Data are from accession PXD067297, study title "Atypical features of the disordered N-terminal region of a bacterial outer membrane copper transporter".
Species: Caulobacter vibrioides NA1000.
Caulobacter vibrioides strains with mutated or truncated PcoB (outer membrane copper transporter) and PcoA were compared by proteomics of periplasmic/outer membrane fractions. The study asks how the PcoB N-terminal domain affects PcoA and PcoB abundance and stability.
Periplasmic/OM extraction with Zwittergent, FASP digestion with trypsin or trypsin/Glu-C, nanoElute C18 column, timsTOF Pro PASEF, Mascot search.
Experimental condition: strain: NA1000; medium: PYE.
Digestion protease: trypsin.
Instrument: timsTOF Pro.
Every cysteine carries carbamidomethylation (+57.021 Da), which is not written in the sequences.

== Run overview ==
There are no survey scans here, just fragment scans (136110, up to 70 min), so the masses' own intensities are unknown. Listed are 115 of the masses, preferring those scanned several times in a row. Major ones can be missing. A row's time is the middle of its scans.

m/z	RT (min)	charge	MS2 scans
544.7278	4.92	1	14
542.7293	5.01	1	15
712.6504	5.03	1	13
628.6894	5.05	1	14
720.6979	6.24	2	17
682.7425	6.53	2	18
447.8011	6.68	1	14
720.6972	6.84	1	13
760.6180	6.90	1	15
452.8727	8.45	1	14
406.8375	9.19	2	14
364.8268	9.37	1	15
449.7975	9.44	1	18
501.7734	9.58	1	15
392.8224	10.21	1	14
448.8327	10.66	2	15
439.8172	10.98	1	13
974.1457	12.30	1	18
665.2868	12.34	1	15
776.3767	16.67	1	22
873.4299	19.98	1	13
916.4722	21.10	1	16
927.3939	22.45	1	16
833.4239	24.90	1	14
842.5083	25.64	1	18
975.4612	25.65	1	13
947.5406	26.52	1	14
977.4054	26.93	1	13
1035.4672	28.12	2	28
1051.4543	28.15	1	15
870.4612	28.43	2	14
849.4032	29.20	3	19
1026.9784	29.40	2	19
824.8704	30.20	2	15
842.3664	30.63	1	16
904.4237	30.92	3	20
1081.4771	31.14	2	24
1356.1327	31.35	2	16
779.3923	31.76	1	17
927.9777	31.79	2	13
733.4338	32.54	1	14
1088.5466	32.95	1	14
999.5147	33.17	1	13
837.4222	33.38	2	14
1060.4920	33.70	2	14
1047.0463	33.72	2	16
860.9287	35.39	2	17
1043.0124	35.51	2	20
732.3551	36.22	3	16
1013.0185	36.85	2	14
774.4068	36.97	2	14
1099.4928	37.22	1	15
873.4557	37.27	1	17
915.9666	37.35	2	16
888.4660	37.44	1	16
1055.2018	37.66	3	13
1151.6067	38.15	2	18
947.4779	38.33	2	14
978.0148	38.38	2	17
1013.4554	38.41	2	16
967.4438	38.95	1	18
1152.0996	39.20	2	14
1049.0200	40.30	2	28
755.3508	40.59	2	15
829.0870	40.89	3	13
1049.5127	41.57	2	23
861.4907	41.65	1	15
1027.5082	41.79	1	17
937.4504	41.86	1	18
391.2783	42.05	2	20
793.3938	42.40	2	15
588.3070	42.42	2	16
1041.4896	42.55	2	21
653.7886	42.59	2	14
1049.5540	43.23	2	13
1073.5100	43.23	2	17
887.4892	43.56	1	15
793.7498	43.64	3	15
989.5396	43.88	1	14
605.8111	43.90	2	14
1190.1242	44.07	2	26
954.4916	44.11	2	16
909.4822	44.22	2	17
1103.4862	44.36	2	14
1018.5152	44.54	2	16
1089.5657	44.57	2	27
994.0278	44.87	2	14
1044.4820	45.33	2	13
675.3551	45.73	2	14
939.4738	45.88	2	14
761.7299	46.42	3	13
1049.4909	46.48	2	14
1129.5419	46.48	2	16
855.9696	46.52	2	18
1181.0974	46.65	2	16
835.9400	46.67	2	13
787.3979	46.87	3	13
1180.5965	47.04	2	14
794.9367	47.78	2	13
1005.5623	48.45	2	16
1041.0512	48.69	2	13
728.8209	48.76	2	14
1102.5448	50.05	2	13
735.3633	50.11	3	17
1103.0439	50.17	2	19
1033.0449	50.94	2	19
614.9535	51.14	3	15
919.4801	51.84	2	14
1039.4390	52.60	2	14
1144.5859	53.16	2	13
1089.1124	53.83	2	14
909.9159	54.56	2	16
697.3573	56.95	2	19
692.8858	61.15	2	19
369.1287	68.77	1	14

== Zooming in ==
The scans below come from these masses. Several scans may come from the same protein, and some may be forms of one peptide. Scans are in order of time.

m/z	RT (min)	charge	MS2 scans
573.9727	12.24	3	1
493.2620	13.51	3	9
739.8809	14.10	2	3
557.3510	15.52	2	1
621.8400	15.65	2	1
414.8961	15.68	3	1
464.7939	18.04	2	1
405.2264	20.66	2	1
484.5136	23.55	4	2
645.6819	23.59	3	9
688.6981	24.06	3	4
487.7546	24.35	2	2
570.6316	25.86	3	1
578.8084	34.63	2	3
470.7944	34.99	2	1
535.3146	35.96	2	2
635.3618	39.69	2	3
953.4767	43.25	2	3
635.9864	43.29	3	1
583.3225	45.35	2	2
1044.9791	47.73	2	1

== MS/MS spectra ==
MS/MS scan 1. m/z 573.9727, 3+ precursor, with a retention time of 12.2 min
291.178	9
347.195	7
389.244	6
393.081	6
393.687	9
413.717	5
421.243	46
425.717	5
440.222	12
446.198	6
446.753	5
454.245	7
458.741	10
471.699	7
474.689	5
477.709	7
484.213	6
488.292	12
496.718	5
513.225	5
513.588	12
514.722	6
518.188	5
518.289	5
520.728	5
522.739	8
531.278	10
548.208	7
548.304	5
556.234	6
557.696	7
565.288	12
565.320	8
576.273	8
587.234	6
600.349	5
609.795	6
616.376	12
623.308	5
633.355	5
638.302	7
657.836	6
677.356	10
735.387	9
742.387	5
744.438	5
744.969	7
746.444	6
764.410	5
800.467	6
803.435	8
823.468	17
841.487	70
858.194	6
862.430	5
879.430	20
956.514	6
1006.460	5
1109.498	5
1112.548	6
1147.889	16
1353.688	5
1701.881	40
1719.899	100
Top candidate: HTKPTQADPQGGIKNK
Posterior probability: 0.99
Lower-ranked matches: none close
Protein: Large ribosomal subunit protein uL24 (rplX, B8H4E5)
Peak identities: 389.244 -> y3, 616.376 -> y6, 744.438 -> y7, 841.487 -> y8, 421.243 -> y8 2+, 956.514 -> y9, 1353.688 -> y13, 677.356 -> y13 2+, 565.320 -> b5, 764.410 -> b7, 879.430 -> b8, 440.222 -> b8 2+, 609.795 -> b12 2+, 657.836 -> b13-NH3 2+, 1719.899 -> parent, 513.225 -> internal-PTQAD

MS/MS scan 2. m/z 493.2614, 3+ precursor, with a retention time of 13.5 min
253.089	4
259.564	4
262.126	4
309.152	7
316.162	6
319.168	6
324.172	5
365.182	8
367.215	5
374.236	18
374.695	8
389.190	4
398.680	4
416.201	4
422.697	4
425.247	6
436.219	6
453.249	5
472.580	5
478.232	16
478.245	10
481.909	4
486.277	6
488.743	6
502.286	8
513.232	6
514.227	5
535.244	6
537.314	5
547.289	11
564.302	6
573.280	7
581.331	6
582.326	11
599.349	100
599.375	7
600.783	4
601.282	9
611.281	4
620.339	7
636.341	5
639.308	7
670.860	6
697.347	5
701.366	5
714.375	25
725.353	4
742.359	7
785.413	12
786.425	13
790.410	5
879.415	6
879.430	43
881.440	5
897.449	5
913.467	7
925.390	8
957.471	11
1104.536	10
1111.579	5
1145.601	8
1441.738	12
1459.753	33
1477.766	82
Against scan 1, the neutral mass is about 242.13 Da lighter. Shared peaks include scan 1's b8. Moved by the same mass: that scan's y6 to 374.236 (y4 here), y8 to 599.349 (y6 here), y9 to 714.375 (y7 here), y13 to 1111.579 (y11 here).
Top candidate: HTKPTQADPQGGIK
Posterior probability: 0.99
Lower-ranked matches: none close
Protein: Large ribosomal subunit protein uL24 (rplX, B8H4E5)
Peak identities: 374.236 -> y4, 599.349 -> y6, 714.375 -> y7, 785.413 -> y8, 913.467 -> y9, 1111.579 -> y11, 620.339 -> y12 2+, 670.860 -> y13 2+, 367.215 -> b3, 879.430 -> b8, 488.743 -> b9 2+, 1104.536 -> b10, 582.326 -> y6-NH3, 697.347 -> y7-NH3, 547.289 -> b5-H2O, 600.783 -> b12-H2O 2+, 601.282 -> b12-NH3 2+, 1477.766 -> parent, 513.232 -> internal-PTQAD

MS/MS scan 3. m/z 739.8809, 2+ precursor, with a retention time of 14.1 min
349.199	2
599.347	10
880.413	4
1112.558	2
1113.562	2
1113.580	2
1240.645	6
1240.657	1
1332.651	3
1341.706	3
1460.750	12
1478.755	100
Against scan 2, the neutral mass is about 0.98 Da heavier. Recurring here: that scan's y6. Moved by the same mass: scan 2's b8 to 880.413, y11 to 1112.558.
Top candidate: HTKPTQ[Deamidated]ADPQGGIK
Posterior probability: 0.85
Lower-ranked matches: none close
Protein: Large ribosomal subunit protein uL24 (rplX, B8H4E5)
Peak identities: 599.347 -> y6, 1112.558 -> y11, 1240.657 -> y12, 1341.706 -> y13, 880.413 -> b8, 1332.651 -> b13, 349.199 -> b3-H2O, 1478.755 -> parent, 1113.562 -> y11 isotope

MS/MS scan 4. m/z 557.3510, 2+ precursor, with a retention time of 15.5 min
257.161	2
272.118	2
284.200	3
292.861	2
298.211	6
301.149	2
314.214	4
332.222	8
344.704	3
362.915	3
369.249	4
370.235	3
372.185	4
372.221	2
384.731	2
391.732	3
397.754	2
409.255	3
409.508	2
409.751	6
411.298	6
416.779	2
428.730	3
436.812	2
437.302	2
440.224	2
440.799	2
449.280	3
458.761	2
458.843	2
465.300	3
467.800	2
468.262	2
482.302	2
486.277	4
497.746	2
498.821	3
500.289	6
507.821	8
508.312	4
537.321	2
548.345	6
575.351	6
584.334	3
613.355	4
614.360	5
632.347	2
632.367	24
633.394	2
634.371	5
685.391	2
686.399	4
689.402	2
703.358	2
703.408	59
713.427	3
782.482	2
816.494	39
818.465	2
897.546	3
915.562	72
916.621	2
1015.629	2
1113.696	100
Top candidate: VVVLAGKDKGK
Posterior probability: 0.99
Lower-ranked matches: none close
Protein: Large ribosomal subunit protein uL24 (rplX, B8H4E5)
Peak identities: 575.351 -> y5, 632.367 -> y6, 703.408 -> y7, 816.494 -> y8, 915.562 -> y9, 507.821 -> y10 2+, 298.211 -> b3, 411.298 -> b4, 782.482 -> b8, 614.360 -> y6-H2O, 685.391 -> y7-H2O, 897.546 -> y9-H2O, 449.280 -> y9-H2O 2+, 498.821 -> y10-H2O 2+, 548.345 -> parent-H2O 2+, 1113.696 -> parent, 257.161 -> internal-AGK, 301.149 -> internal-GKD, 372.185 -> internal-AGKD, 372.221 -> internal-KDK

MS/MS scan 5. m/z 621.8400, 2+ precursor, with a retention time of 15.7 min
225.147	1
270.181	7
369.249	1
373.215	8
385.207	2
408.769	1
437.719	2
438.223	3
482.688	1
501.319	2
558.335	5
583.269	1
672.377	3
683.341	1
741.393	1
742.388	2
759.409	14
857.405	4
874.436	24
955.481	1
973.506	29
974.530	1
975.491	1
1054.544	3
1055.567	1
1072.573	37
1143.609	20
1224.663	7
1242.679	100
Top candidate: VAVVDSNGKPTR
Posterior probability: 0.99
Lower-ranked matches: none close
Protein: Large ribosomal subunit protein uL24 (rplX, B8H4E5)
Peak identities: 373.215 -> y3, 558.335 -> y5, 672.377 -> y6, 759.409 -> y7, 874.436 -> y8, 437.719 -> y8 2+, 973.506 -> y9, 1072.573 -> y10, 1143.609 -> y11, 270.181 -> b3, 369.249 -> b4, 741.393 -> y7-H2O, 742.388 -> y7-NH3, 857.405 -> y8-NH3, 1242.679 -> parent, 385.207 -> internal-AVVD

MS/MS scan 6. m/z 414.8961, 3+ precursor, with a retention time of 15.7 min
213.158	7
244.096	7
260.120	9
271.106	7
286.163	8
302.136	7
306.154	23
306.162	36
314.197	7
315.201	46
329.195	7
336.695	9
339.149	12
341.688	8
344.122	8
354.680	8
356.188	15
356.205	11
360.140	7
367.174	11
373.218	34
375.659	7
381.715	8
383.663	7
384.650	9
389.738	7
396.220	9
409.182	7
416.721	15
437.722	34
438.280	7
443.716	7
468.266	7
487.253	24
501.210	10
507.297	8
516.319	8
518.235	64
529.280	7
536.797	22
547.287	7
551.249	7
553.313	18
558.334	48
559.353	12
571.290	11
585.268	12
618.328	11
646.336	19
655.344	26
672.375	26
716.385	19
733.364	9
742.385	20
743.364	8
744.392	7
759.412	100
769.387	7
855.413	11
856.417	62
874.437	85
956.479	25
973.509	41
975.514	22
The same neutral mass as scan 5, at another charge and at about the same time. Recurring here: that scan's y3, y5, y6, y7, y8, y8 2+ and y9.
Top candidate: VAVVDSNGKPTR
Posterior probability: 0.99
Lower-ranked matches: none close
Protein: Large ribosomal subunit protein uL24 (rplX, B8H4E5)
Peak identities: 373.218 -> y3, 558.334 -> y5, 672.375 -> y6, 336.695 -> y6 2+, 759.412 -> y7, 874.437 -> y8, 437.722 -> y8 2+, 973.509 -> y9, 487.253 -> y9 2+, 536.797 -> y10 2+, 742.385 -> b8, 356.188 -> y3-NH3, 655.344 -> y6-NH3, 856.417 -> y8-H2O, 956.479 -> y9-NH3, 302.136 -> internal-VDS

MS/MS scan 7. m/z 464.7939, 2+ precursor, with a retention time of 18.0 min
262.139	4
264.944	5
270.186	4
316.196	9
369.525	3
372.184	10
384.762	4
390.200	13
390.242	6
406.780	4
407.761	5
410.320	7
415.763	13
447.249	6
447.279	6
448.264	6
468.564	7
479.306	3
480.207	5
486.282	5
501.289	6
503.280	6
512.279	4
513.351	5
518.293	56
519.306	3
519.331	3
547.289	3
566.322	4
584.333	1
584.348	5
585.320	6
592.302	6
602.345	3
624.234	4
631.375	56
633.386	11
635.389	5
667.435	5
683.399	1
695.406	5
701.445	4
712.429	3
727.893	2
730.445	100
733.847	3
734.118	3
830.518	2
Against scan 4, this peptide measures about 185.11 Da lighter. Shifted by that mass: scan 4's y6 to 447.249 (y4 here), y7 to 518.293 (y5 here), y8 to 631.375 (y6 here), y9 to 730.445 (y7 here).
Top candidate: VVVLAGKDK
Posterior probability: 0.99
Lower-ranked matches: none close
Protein: Large ribosomal subunit protein uL24 (rplX, B8H4E5)
Peak identities: 262.139 -> y2, 447.249 -> y4, 518.293 -> y5, 631.375 -> y6, 316.196 -> y6 2+, 730.445 -> y7, 712.429 -> y7-H2O, 372.184 -> internal-AGKD

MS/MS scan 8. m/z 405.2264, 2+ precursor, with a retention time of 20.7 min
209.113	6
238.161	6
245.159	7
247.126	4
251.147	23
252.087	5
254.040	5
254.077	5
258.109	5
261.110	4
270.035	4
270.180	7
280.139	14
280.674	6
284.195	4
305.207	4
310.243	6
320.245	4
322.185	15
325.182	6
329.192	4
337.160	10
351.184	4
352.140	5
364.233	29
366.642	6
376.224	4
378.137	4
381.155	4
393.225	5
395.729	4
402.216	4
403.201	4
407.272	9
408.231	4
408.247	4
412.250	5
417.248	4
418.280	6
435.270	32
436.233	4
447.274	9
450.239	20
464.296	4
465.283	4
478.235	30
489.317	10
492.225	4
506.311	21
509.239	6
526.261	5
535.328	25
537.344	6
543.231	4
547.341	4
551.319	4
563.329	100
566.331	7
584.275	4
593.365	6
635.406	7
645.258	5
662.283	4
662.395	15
Top candidate: ILHAAGVE
Posterior probability: 0.95
Lower-ranked matches: none close
Protein: Bifunctional purine biosynthesis protein PurH (purH, Q9ABY4)
Peak identities: 247.126 -> y2, 364.233 -> b3, 435.270 -> b4, 506.311 -> b5, 563.329 -> b6, 662.395 -> b7, 280.139 -> internal-HAA, 322.185 -> internal-LHA, 337.160 -> internal-HAAG, 393.225 -> internal-LHAA

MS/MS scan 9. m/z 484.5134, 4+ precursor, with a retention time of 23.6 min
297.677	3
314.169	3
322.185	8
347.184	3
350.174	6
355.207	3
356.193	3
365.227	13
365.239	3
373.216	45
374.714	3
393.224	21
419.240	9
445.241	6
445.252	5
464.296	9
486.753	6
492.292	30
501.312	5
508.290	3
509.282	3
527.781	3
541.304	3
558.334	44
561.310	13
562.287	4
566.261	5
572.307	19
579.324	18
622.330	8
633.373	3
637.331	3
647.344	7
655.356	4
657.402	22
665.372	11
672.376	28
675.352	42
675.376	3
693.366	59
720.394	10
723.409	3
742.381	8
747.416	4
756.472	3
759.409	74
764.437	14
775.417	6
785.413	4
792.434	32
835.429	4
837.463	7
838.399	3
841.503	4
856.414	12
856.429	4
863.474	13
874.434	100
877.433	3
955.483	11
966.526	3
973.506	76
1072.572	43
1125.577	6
Relative to scan 6, this peptide measures about 692.36 Da heavier. Recurring here: that scan's y3, y5, y6, y7, y8 and y9.
Top candidate: AALHVSNVAVVDSNGKPTR
Posterior probability: 0.99
Lower-ranked matches: none close
Protein: Large ribosomal subunit protein uL24 (rplX, B8H4E5)
Peak identities: 373.216 -> y3, 501.312 -> y4, 558.334 -> y5, 672.376 -> y6, 759.409 -> y7, 874.434 -> y8, 973.506 -> y9, 1072.572 -> y10, 572.307 -> y11 2+, 393.224 -> b4, 492.292 -> b5, 579.324 -> b6, 693.366 -> b7, 347.184 -> b7 2+, 792.434 -> b8, 863.474 -> b9, 355.207 -> y3-H2O, 356.193 -> y3-NH3, 541.304 -> y5-NH3, 655.356 -> y6-NH3, 742.381 -> y7-NH3, 856.429 -> y8-H2O, 527.781 -> y10-H2O 2+, 561.310 -> b6-H2O, 675.352 -> b7-H2O, 365.227 -> a4, 464.296 -> a5, 665.372 -> a7, 764.437 -> a8, 314.169 -> internal-VVD, 322.185 -> internal-ALH

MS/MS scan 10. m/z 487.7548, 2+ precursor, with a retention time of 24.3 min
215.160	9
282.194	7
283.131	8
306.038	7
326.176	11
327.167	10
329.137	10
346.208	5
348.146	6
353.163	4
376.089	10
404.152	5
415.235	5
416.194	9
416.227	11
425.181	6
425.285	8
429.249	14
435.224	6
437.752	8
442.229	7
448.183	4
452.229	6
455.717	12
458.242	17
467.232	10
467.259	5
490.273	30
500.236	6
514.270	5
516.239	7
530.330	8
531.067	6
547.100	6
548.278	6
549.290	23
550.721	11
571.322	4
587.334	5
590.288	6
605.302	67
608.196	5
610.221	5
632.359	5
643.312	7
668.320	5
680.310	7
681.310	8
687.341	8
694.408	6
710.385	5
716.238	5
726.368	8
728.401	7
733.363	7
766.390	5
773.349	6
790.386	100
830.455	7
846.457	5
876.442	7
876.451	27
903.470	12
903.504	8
Top candidate: ALGQDFPAR
Posterior probability: 0.99
Lower-ranked matches: none close
Protein: Bifunctional purine biosynthesis protein PurH (purH, Q9ABY4)
Peak identities: 490.273 -> y4, 605.302 -> y5, 733.363 -> y6, 790.386 -> y7, 903.470 -> y8, 326.176 -> y3-NH3, 773.349 -> y7-NH3, 467.232 -> b5-H2O, 448.183 -> internal-GQDF

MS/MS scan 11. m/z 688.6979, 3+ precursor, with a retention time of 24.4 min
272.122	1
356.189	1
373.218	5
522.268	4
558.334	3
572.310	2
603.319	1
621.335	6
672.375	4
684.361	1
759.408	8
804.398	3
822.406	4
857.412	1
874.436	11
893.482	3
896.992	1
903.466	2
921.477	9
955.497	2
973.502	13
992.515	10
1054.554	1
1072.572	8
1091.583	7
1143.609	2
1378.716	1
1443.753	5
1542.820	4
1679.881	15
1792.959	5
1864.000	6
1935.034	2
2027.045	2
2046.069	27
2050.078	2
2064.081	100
Against scan 9, this peptide measures about 129.05 Da heavier. The peaks in common include scan 9's y3, y5, y6, y7, y8, y9, y10 and y11 2+. Moved by the same mass: scan 9's b4 to 522.268 (b5 here), b5 to 621.335 (b6 here), b7 to 822.406 (b8 here), b8 to 921.477 (b9 here), b9 to 992.515 (b10 here).
Top candidate: EAALHVSNVAVVDSNGKPTR
Posterior probability: 0.99
Lower-ranked matches: none close
Protein: Large ribosomal subunit protein uL24 (rplX, B8H4E5)
Peak identities: 373.218 -> y3, 558.334 -> y5, 672.375 -> y6, 759.408 -> y7, 874.436 -> y8, 973.502 -> y9, 1072.572 -> y10, 1143.609 -> y11, 572.310 -> y11 2+, 1443.753 -> y14, 1542.820 -> y15, 1679.881 -> y16, 1792.959 -> y17, 896.992 -> y17 2+, 1864.000 -> y18, 1935.034 -> y19, 272.122 -> b3, 522.268 -> b5, 621.335 -> b6, 822.406 -> b8, 921.477 -> b9, 992.515 -> b10, 1091.583 -> b11, 356.189 -> y3-NH3, 857.412 -> y8-NH3, 955.497 -> y9-H2O, 1054.554 -> y10-H2O, 603.319 -> b6-H2O, 804.398 -> b8-H2O, 903.466 -> b9-H2O, 893.482 -> a9, 2064.081 -> parent

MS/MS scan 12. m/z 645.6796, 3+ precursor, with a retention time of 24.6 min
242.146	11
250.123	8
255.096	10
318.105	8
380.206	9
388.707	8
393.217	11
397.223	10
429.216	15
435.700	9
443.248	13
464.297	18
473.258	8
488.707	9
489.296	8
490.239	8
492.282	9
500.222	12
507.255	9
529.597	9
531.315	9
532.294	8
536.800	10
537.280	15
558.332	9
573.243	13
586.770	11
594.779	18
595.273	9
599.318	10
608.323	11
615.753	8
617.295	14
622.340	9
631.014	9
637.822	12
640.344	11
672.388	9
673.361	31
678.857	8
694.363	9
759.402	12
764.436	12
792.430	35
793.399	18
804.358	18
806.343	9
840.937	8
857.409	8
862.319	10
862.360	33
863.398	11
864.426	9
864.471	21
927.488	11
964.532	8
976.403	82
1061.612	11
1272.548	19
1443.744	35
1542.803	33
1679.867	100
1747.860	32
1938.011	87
The same neutral mass as scan 9, in a different charge state. Shared peaks include that scan's b4, b5, b8, y5, y6 and y7.
Top candidate: AALHVSNVAVVDSNGKPTR
Posterior probability: 0.99
Lower-ranked matches: none close
Protein: Large ribosomal subunit protein uL24 (rplX, B8H4E5)
Peak identities: 558.332 -> y5, 672.388 -> y6, 759.402 -> y7, 380.206 -> y7 2+, 536.800 -> y10 2+, 678.857 -> y13 2+, 1443.744 -> y14, 1542.803 -> y15, 1679.867 -> y16, 393.217 -> b4, 492.282 -> b5, 792.430 -> b8, 1061.612 -> b11, 531.315 -> b11 2+, 857.409 -> y8-NH3, 429.216 -> y8-NH3 2+, 473.258 -> b10-NH3 2+, 464.297 -> a5, 764.436 -> a8

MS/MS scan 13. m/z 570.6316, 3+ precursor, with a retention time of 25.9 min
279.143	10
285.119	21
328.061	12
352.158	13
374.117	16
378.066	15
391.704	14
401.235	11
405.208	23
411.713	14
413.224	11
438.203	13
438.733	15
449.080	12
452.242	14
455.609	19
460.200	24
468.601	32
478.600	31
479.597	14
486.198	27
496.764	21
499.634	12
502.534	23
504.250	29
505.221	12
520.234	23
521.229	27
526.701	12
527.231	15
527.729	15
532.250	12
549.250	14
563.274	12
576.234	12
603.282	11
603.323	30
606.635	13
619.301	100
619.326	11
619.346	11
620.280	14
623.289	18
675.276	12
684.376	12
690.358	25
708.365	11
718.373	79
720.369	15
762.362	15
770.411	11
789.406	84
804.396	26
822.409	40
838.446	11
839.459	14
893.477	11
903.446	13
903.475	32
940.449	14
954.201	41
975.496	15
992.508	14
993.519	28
Against scan 11, the neutral mass is about 354.20 Da lighter. The peaks in common include scan 11's b8 and b10. Shifted by that mass: that scan's y7 to 405.208 (y4 here), y8 to 520.234 (y5 here), y9 to 619.301 (y6 here), y10 to 718.373 (y7 here), y11 to 789.406 (y8 here).
Top candidate: EAALHVSNVAVVDSNGK
Posterior probability: 0.90
Lower-ranked matches: none close
Protein: Large ribosomal subunit protein uL24 (rplX, B8H4E5)
Peak identities: 405.208 -> y4, 520.234 -> y5, 619.301 -> y6, 718.373 -> y7, 789.406 -> y8, 708.365 -> b7, 822.409 -> b8, 411.713 -> b8 2+, 992.508 -> b10, 496.764 -> b10 2+, 504.250 -> b5-H2O, 603.323 -> b6-H2O, 690.358 -> b7-H2O, 804.396 -> b8-H2O, 903.475 -> b9-H2O, 452.242 -> b9-H2O 2+, 975.496 -> b10-NH3

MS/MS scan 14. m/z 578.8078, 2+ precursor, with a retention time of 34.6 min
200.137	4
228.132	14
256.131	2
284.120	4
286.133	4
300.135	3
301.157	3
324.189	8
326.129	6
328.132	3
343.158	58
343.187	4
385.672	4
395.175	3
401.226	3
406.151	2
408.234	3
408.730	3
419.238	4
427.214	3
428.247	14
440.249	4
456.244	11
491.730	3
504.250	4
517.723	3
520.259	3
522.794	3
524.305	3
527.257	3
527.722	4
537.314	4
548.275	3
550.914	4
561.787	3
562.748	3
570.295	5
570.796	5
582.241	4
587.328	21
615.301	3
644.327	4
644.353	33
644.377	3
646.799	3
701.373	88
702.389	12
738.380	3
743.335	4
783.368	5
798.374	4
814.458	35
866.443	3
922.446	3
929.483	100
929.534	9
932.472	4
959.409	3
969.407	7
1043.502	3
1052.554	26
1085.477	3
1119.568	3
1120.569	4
Top candidate: NIDIGGPAMIR
Posterior probability: 0.99
Lower-ranked matches: none close
Protein: Bifunctional purine biosynthesis protein PurH (purH, Q9ABY4)
Peak identities: 419.238 -> y3, 587.328 -> y5, 644.353 -> y6, 701.373 -> y7, 814.458 -> y8, 929.483 -> y9, 228.132 -> b2, 343.158 -> b3, 456.244 -> b4, 570.295 -> b6, 738.380 -> b8, 326.129 -> b3-NH3, 200.137 -> a2, 428.247 -> a4, 300.135 -> internal-PAM

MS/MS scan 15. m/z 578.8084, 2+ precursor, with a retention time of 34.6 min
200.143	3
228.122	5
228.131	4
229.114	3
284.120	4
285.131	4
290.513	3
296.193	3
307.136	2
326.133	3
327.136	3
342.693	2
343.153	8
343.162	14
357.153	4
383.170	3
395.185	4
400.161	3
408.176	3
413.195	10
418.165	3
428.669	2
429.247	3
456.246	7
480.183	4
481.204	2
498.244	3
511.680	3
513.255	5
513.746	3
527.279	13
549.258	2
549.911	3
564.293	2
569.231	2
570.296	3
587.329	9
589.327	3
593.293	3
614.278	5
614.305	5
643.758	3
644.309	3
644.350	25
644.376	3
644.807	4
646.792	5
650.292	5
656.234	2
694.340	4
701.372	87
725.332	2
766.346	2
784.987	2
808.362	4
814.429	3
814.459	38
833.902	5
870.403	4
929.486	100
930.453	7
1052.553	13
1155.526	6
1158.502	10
The same precursor as scan 14 and at about the same time. Recurring here: that scan's b3, b4, b6, y5, y6, y7, y8 and y9.
Top candidate: NIDIGGPAMIR
Posterior probability: 0.99
Lower-ranked matches: none close
Protein: Bifunctional purine biosynthesis protein PurH (purH, Q9ABY4)
Peak identities: 587.329 -> y5, 644.350 -> y6, 701.372 -> y7, 814.459 -> y8, 929.486 -> y9, 228.131 -> b2, 343.162 -> b3, 456.246 -> b4, 570.296 -> b6, 326.133 -> b3-NH3

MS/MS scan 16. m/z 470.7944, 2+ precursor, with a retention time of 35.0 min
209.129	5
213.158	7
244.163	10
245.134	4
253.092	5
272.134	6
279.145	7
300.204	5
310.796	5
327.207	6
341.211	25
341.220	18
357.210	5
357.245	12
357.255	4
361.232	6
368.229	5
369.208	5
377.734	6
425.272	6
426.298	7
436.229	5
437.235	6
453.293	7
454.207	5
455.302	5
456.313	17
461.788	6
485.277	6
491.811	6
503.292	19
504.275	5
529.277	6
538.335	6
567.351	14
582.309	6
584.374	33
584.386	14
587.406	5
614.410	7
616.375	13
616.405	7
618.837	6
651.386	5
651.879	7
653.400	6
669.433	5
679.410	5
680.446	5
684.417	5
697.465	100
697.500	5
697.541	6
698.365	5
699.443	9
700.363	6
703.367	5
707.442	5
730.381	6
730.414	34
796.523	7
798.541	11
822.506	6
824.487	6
Top candidate: GSVLQVLPK
Posterior probability: 0.99
Lower-ranked matches: none close
Protein: Large ribosomal subunit protein uL24 (rplX, B8H4E5)
Peak identities: 244.163 -> y2, 357.245 -> y3, 456.313 -> y4, 584.374 -> y5, 697.465 -> y6, 796.523 -> y7, 357.210 -> b4, 485.277 -> b5, 567.351 -> y5-NH3, 679.410 -> b7-H2O, 461.788 -> parent-H2O 2+

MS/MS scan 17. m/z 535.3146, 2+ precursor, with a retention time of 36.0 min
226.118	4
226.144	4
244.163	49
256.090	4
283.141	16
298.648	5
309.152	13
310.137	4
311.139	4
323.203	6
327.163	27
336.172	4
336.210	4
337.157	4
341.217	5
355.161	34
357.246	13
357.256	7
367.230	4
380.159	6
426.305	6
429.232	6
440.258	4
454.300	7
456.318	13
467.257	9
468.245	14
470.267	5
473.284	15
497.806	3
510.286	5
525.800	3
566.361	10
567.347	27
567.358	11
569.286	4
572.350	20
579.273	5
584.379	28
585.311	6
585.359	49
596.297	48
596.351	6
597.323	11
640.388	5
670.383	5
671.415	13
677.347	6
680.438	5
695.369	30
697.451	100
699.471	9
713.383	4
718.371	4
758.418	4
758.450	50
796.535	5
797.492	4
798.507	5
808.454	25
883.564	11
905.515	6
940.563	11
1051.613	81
Compared with scan 16, this peptide measures about 129.04 Da heavier. Recurring here: that scan's y2, y3, y4, y5, y6 and y7.
Top candidate: Q[Deamidated]GSVLQVLPK
Posterior probability: 0.99
Lower-ranked matches: none close
Protein: Large ribosomal subunit protein uL24 (rplX, B8H4E5)
Peak identities: 244.163 -> y2, 357.246 -> y3, 456.318 -> y4, 584.379 -> y5, 697.451 -> y6, 796.535 -> y7, 883.564 -> y8, 713.383 -> b7, 567.347 -> y5-NH3, 680.438 -> y6-NH3, 256.090 -> b3-H2O, 355.161 -> b4-H2O, 468.245 -> b5-H2O, 596.297 -> b6-H2O, 695.369 -> b7-H2O, 808.454 -> b8-H2O, 905.515 -> b9-H2O, 341.217 -> internal-VLQ, 454.300 -> internal-LQVL

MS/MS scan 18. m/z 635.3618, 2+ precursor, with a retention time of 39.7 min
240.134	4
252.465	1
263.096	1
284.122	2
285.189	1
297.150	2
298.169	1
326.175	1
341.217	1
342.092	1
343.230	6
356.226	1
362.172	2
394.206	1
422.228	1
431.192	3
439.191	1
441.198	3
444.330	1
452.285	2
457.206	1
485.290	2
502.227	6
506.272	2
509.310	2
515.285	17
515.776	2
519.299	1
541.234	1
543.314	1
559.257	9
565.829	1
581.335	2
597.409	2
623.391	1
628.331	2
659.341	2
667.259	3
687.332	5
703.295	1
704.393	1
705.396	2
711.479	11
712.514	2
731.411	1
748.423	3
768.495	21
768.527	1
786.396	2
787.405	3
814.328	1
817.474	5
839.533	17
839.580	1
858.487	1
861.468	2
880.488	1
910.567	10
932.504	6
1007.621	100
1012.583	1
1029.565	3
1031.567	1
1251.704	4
Top candidate: FDPAAGPAVAIIK
Posterior probability: 0.90
Lower-ranked matches: none close
Protein: Bifunctional purine biosynthesis protein PurH (purH, Q9ABY4)
Peak identities: 711.479 -> y7, 768.495 -> y8, 839.533 -> y9, 910.567 -> y10, 1007.621 -> y11, 431.192 -> b4, 502.227 -> b5, 541.234 -> b6-H2O, 240.134 -> internal-PAA, 284.122 -> internal-DPA, 394.206 -> internal-PAAGP, 452.285 -> internal-PAVAI

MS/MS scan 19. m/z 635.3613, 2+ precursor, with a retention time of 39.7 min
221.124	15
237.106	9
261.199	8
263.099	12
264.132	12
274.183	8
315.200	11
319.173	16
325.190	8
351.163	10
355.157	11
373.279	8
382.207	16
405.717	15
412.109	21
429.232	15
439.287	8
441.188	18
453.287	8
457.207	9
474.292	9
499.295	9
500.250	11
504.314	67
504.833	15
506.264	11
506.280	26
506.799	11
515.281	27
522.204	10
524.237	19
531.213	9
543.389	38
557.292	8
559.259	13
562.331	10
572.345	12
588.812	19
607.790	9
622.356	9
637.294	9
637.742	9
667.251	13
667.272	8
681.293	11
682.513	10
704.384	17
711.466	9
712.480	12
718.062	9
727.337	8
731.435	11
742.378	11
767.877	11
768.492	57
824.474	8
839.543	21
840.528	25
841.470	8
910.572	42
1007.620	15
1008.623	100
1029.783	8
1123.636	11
The same precursor as scan 18 and at about the same time. Shared peaks include scan 18's y7, y8, y9, y10 and y11.
Top candidate: FDPAAGPAVAIIK
Posterior probability: 0.99
Lower-ranked matches: none close
Protein: Bifunctional purine biosynthesis protein PurH (purH, Q9ABY4)
Peak identities: 373.279 -> y3, 543.389 -> y5, 711.466 -> y7, 768.492 -> y8, 839.543 -> y9, 910.572 -> y10, 1007.620 -> y11, 504.314 -> y11 2+, 263.099 -> b2, 559.259 -> b6, 727.337 -> b8, 1123.636 -> b12, 355.157 -> internal-DPAA

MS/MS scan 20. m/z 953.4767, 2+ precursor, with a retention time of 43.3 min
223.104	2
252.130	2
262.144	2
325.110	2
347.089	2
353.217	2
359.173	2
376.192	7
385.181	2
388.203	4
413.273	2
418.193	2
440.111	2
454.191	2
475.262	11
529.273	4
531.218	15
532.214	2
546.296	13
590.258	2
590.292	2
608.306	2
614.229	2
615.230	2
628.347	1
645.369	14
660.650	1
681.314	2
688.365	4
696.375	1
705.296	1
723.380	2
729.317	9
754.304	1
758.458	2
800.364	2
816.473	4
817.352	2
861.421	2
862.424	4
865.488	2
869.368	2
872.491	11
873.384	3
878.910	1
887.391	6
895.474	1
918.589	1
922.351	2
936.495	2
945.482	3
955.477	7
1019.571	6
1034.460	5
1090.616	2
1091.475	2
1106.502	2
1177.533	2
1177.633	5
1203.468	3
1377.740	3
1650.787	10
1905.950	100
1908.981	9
Top candidate: ALACDPTSAFGGIVAVNSR
Posterior probability: 0.99
Lower-ranked matches: none close
Protein: Bifunctional purine biosynthesis protein PurH (purH, Q9ABY4)
Peak identities: 376.192 -> y3, 475.262 -> y4, 546.296 -> y5, 645.369 -> y6, 758.458 -> y7, 872.491 -> y9, 1019.571 -> y10, 1090.616 -> y11, 1177.633 -> y12, 688.365 -> y14 2+, 1650.787 -> y16, 861.421 -> y17 2+, 531.218 -> b5, 729.317 -> b7, 887.391 -> b9, 1034.460 -> b10, 1091.475 -> b11, 359.173 -> y3-NH3, 529.273 -> y5-NH3, 628.347 -> y6-NH3, 869.368 -> b9-H2O, 1905.950 -> parent

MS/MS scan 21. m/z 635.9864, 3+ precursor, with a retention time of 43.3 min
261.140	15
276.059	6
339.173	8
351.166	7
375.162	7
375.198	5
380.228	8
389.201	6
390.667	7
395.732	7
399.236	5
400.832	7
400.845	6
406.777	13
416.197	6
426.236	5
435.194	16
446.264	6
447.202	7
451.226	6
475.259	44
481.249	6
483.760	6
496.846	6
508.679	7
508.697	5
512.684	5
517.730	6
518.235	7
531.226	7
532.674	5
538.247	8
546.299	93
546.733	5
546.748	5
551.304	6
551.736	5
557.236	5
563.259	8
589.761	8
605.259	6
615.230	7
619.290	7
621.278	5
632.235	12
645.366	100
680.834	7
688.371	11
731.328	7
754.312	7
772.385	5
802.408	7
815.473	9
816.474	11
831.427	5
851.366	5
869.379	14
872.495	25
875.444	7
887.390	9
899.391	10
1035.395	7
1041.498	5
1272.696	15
The same neutral mass as scan 20, at another charge and at about the same time. Recurring here: scan 20's b5, b9, y4, y5, y6, y9 and y14 2+.
Top candidate: ALACDPTSAFGGIVAVNSR
Posterior probability: 0.90
Lower-ranked matches: none close
Protein: Bifunctional purine biosynthesis protein PurH (purH, Q9ABY4)
Peak identities: 475.259 -> y4, 546.299 -> y5, 645.366 -> y6, 815.473 -> y8, 872.495 -> y9, 688.371 -> y14 2+, 416.197 -> b4, 531.226 -> b5, 887.390 -> b9, 399.236 -> y8-H2O 2+, 869.379 -> b9-H2O

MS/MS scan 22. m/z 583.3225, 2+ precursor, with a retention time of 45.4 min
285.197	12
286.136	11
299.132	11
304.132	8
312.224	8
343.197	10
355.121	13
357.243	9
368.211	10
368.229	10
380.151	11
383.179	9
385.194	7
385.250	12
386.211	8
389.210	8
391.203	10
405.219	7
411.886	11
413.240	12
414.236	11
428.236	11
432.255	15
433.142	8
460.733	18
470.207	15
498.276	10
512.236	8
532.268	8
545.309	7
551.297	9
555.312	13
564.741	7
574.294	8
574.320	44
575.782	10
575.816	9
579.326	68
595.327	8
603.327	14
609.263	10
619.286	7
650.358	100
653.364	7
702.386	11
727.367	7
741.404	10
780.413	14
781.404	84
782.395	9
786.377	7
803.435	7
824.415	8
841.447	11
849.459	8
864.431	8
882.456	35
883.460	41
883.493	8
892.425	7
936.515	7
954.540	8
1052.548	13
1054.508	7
Top candidate: LGLTMAFTGVR
Posterior probability: 0.99
Lower-ranked matches: none close
Protein: Bifunctional purine biosynthesis protein PurH (purH, Q9ABY4)
Peak identities: 432.255 -> y4, 579.326 -> y5, 650.358 -> y6, 781.404 -> y7, 391.203 -> y7 2+, 882.456 -> y8, 498.276 -> y9 2+, 1052.548 -> y10, 385.250 -> b4, 864.431 -> y8-H2O, 574.320 -> parent-H2O 2+, 304.132 -> internal-TMA

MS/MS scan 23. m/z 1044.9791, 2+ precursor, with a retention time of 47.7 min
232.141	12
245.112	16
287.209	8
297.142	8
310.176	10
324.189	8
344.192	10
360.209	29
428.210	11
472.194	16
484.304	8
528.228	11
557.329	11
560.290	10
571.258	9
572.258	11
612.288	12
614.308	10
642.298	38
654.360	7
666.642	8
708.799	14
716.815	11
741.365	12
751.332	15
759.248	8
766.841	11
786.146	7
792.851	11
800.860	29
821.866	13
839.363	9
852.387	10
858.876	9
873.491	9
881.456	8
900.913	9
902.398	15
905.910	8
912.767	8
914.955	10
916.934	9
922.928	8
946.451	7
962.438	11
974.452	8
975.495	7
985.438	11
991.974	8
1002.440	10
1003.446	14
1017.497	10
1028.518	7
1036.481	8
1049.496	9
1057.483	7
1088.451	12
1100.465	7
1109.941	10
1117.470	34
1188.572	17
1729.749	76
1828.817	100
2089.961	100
Top candidate: NHGYVAVCTDPSDLAEVLE
Posterior probability: 0.99
Lower-ranked matches: none close
Protein: Bifunctional purine biosynthesis protein PurH (purH, Q9ABY4)
Peak identities: 360.209 -> y3, 560.290 -> y5, 1188.572 -> y11, 472.194 -> b4, 571.258 -> b5, 642.298 -> b6, 741.365 -> b7, 1002.440 -> b9, 1117.470 -> b10, 708.799 -> b13 2+, 800.860 -> b15 2+, 1729.749 -> b16, 1828.817 -> b17, 1100.465 -> b10-NH3, 905.910 -> b17-H2O 2+, 962.438 -> b18-H2O 2+, 614.308 -> a6, 974.452 -> a9, 1036.481 -> parent-NH3 2+

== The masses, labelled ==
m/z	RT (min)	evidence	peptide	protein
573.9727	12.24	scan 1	HTKPTQADPQGGIKNK	rplX
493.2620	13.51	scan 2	HTKPTQADPQGGIK	rplX
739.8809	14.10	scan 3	HTKPTQ[Deamidated]ADPQGGIK	rplX
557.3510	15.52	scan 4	VVVLAGKDKGK	rplX
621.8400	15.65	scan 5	VAVVDSNGKPTR	rplX
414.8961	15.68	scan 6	VAVVDSNGKPTR	rplX
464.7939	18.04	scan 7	VVVLAGKDK	rplX
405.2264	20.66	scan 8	ILHAAGVE	purH
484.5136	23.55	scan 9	AALHVSNVAVVDSNGKPTR	rplX
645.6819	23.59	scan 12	AALHVSNVAVVDSNGKPTR	rplX
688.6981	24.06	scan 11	EAALHVSNVAVVDSNGKPTR	rplX
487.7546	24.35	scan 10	ALGQDFPAR	purH
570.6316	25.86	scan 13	EAALHVSNVAVVDSNGK	rplX
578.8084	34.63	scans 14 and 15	NIDIGGPAMIR	purH
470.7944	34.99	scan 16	GSVLQVLPK	rplX
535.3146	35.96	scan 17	Q[Deamidated]GSVLQVLPK	rplX
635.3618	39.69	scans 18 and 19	FDPAAGPAVAIIK	purH
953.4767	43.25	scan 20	ALACDPTSAFGGIVAVNSR	purH
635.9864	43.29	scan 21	ALACDPTSAFGGIVAVNSR	purH
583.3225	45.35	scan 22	LGLTMAFTGVR	purH
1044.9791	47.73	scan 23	NHGYVAVCTDPSDLAEVLE	purH

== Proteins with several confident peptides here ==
- Scans 1, 2, 3, 4, 5, 6, 7, 9, 11, 12, 13, 16 and 17: 10 peptides of Large ribosomal subunit protein uL24 (rplX, B8H4E5). These scans cover residues 11-31 and 46-81 of its 104 residues.
- Scans 8, 10, 14, 15, 18, 19, 20, 21, 22 and 23: 7 peptides of Bifunctional purine biosynthesis protein PurH (purH, Q9ABY4). These scans cover residues 35-42, 135-145, 150-168, 205-213, 275-287, 307-325 and 515-525 of its 529 residues.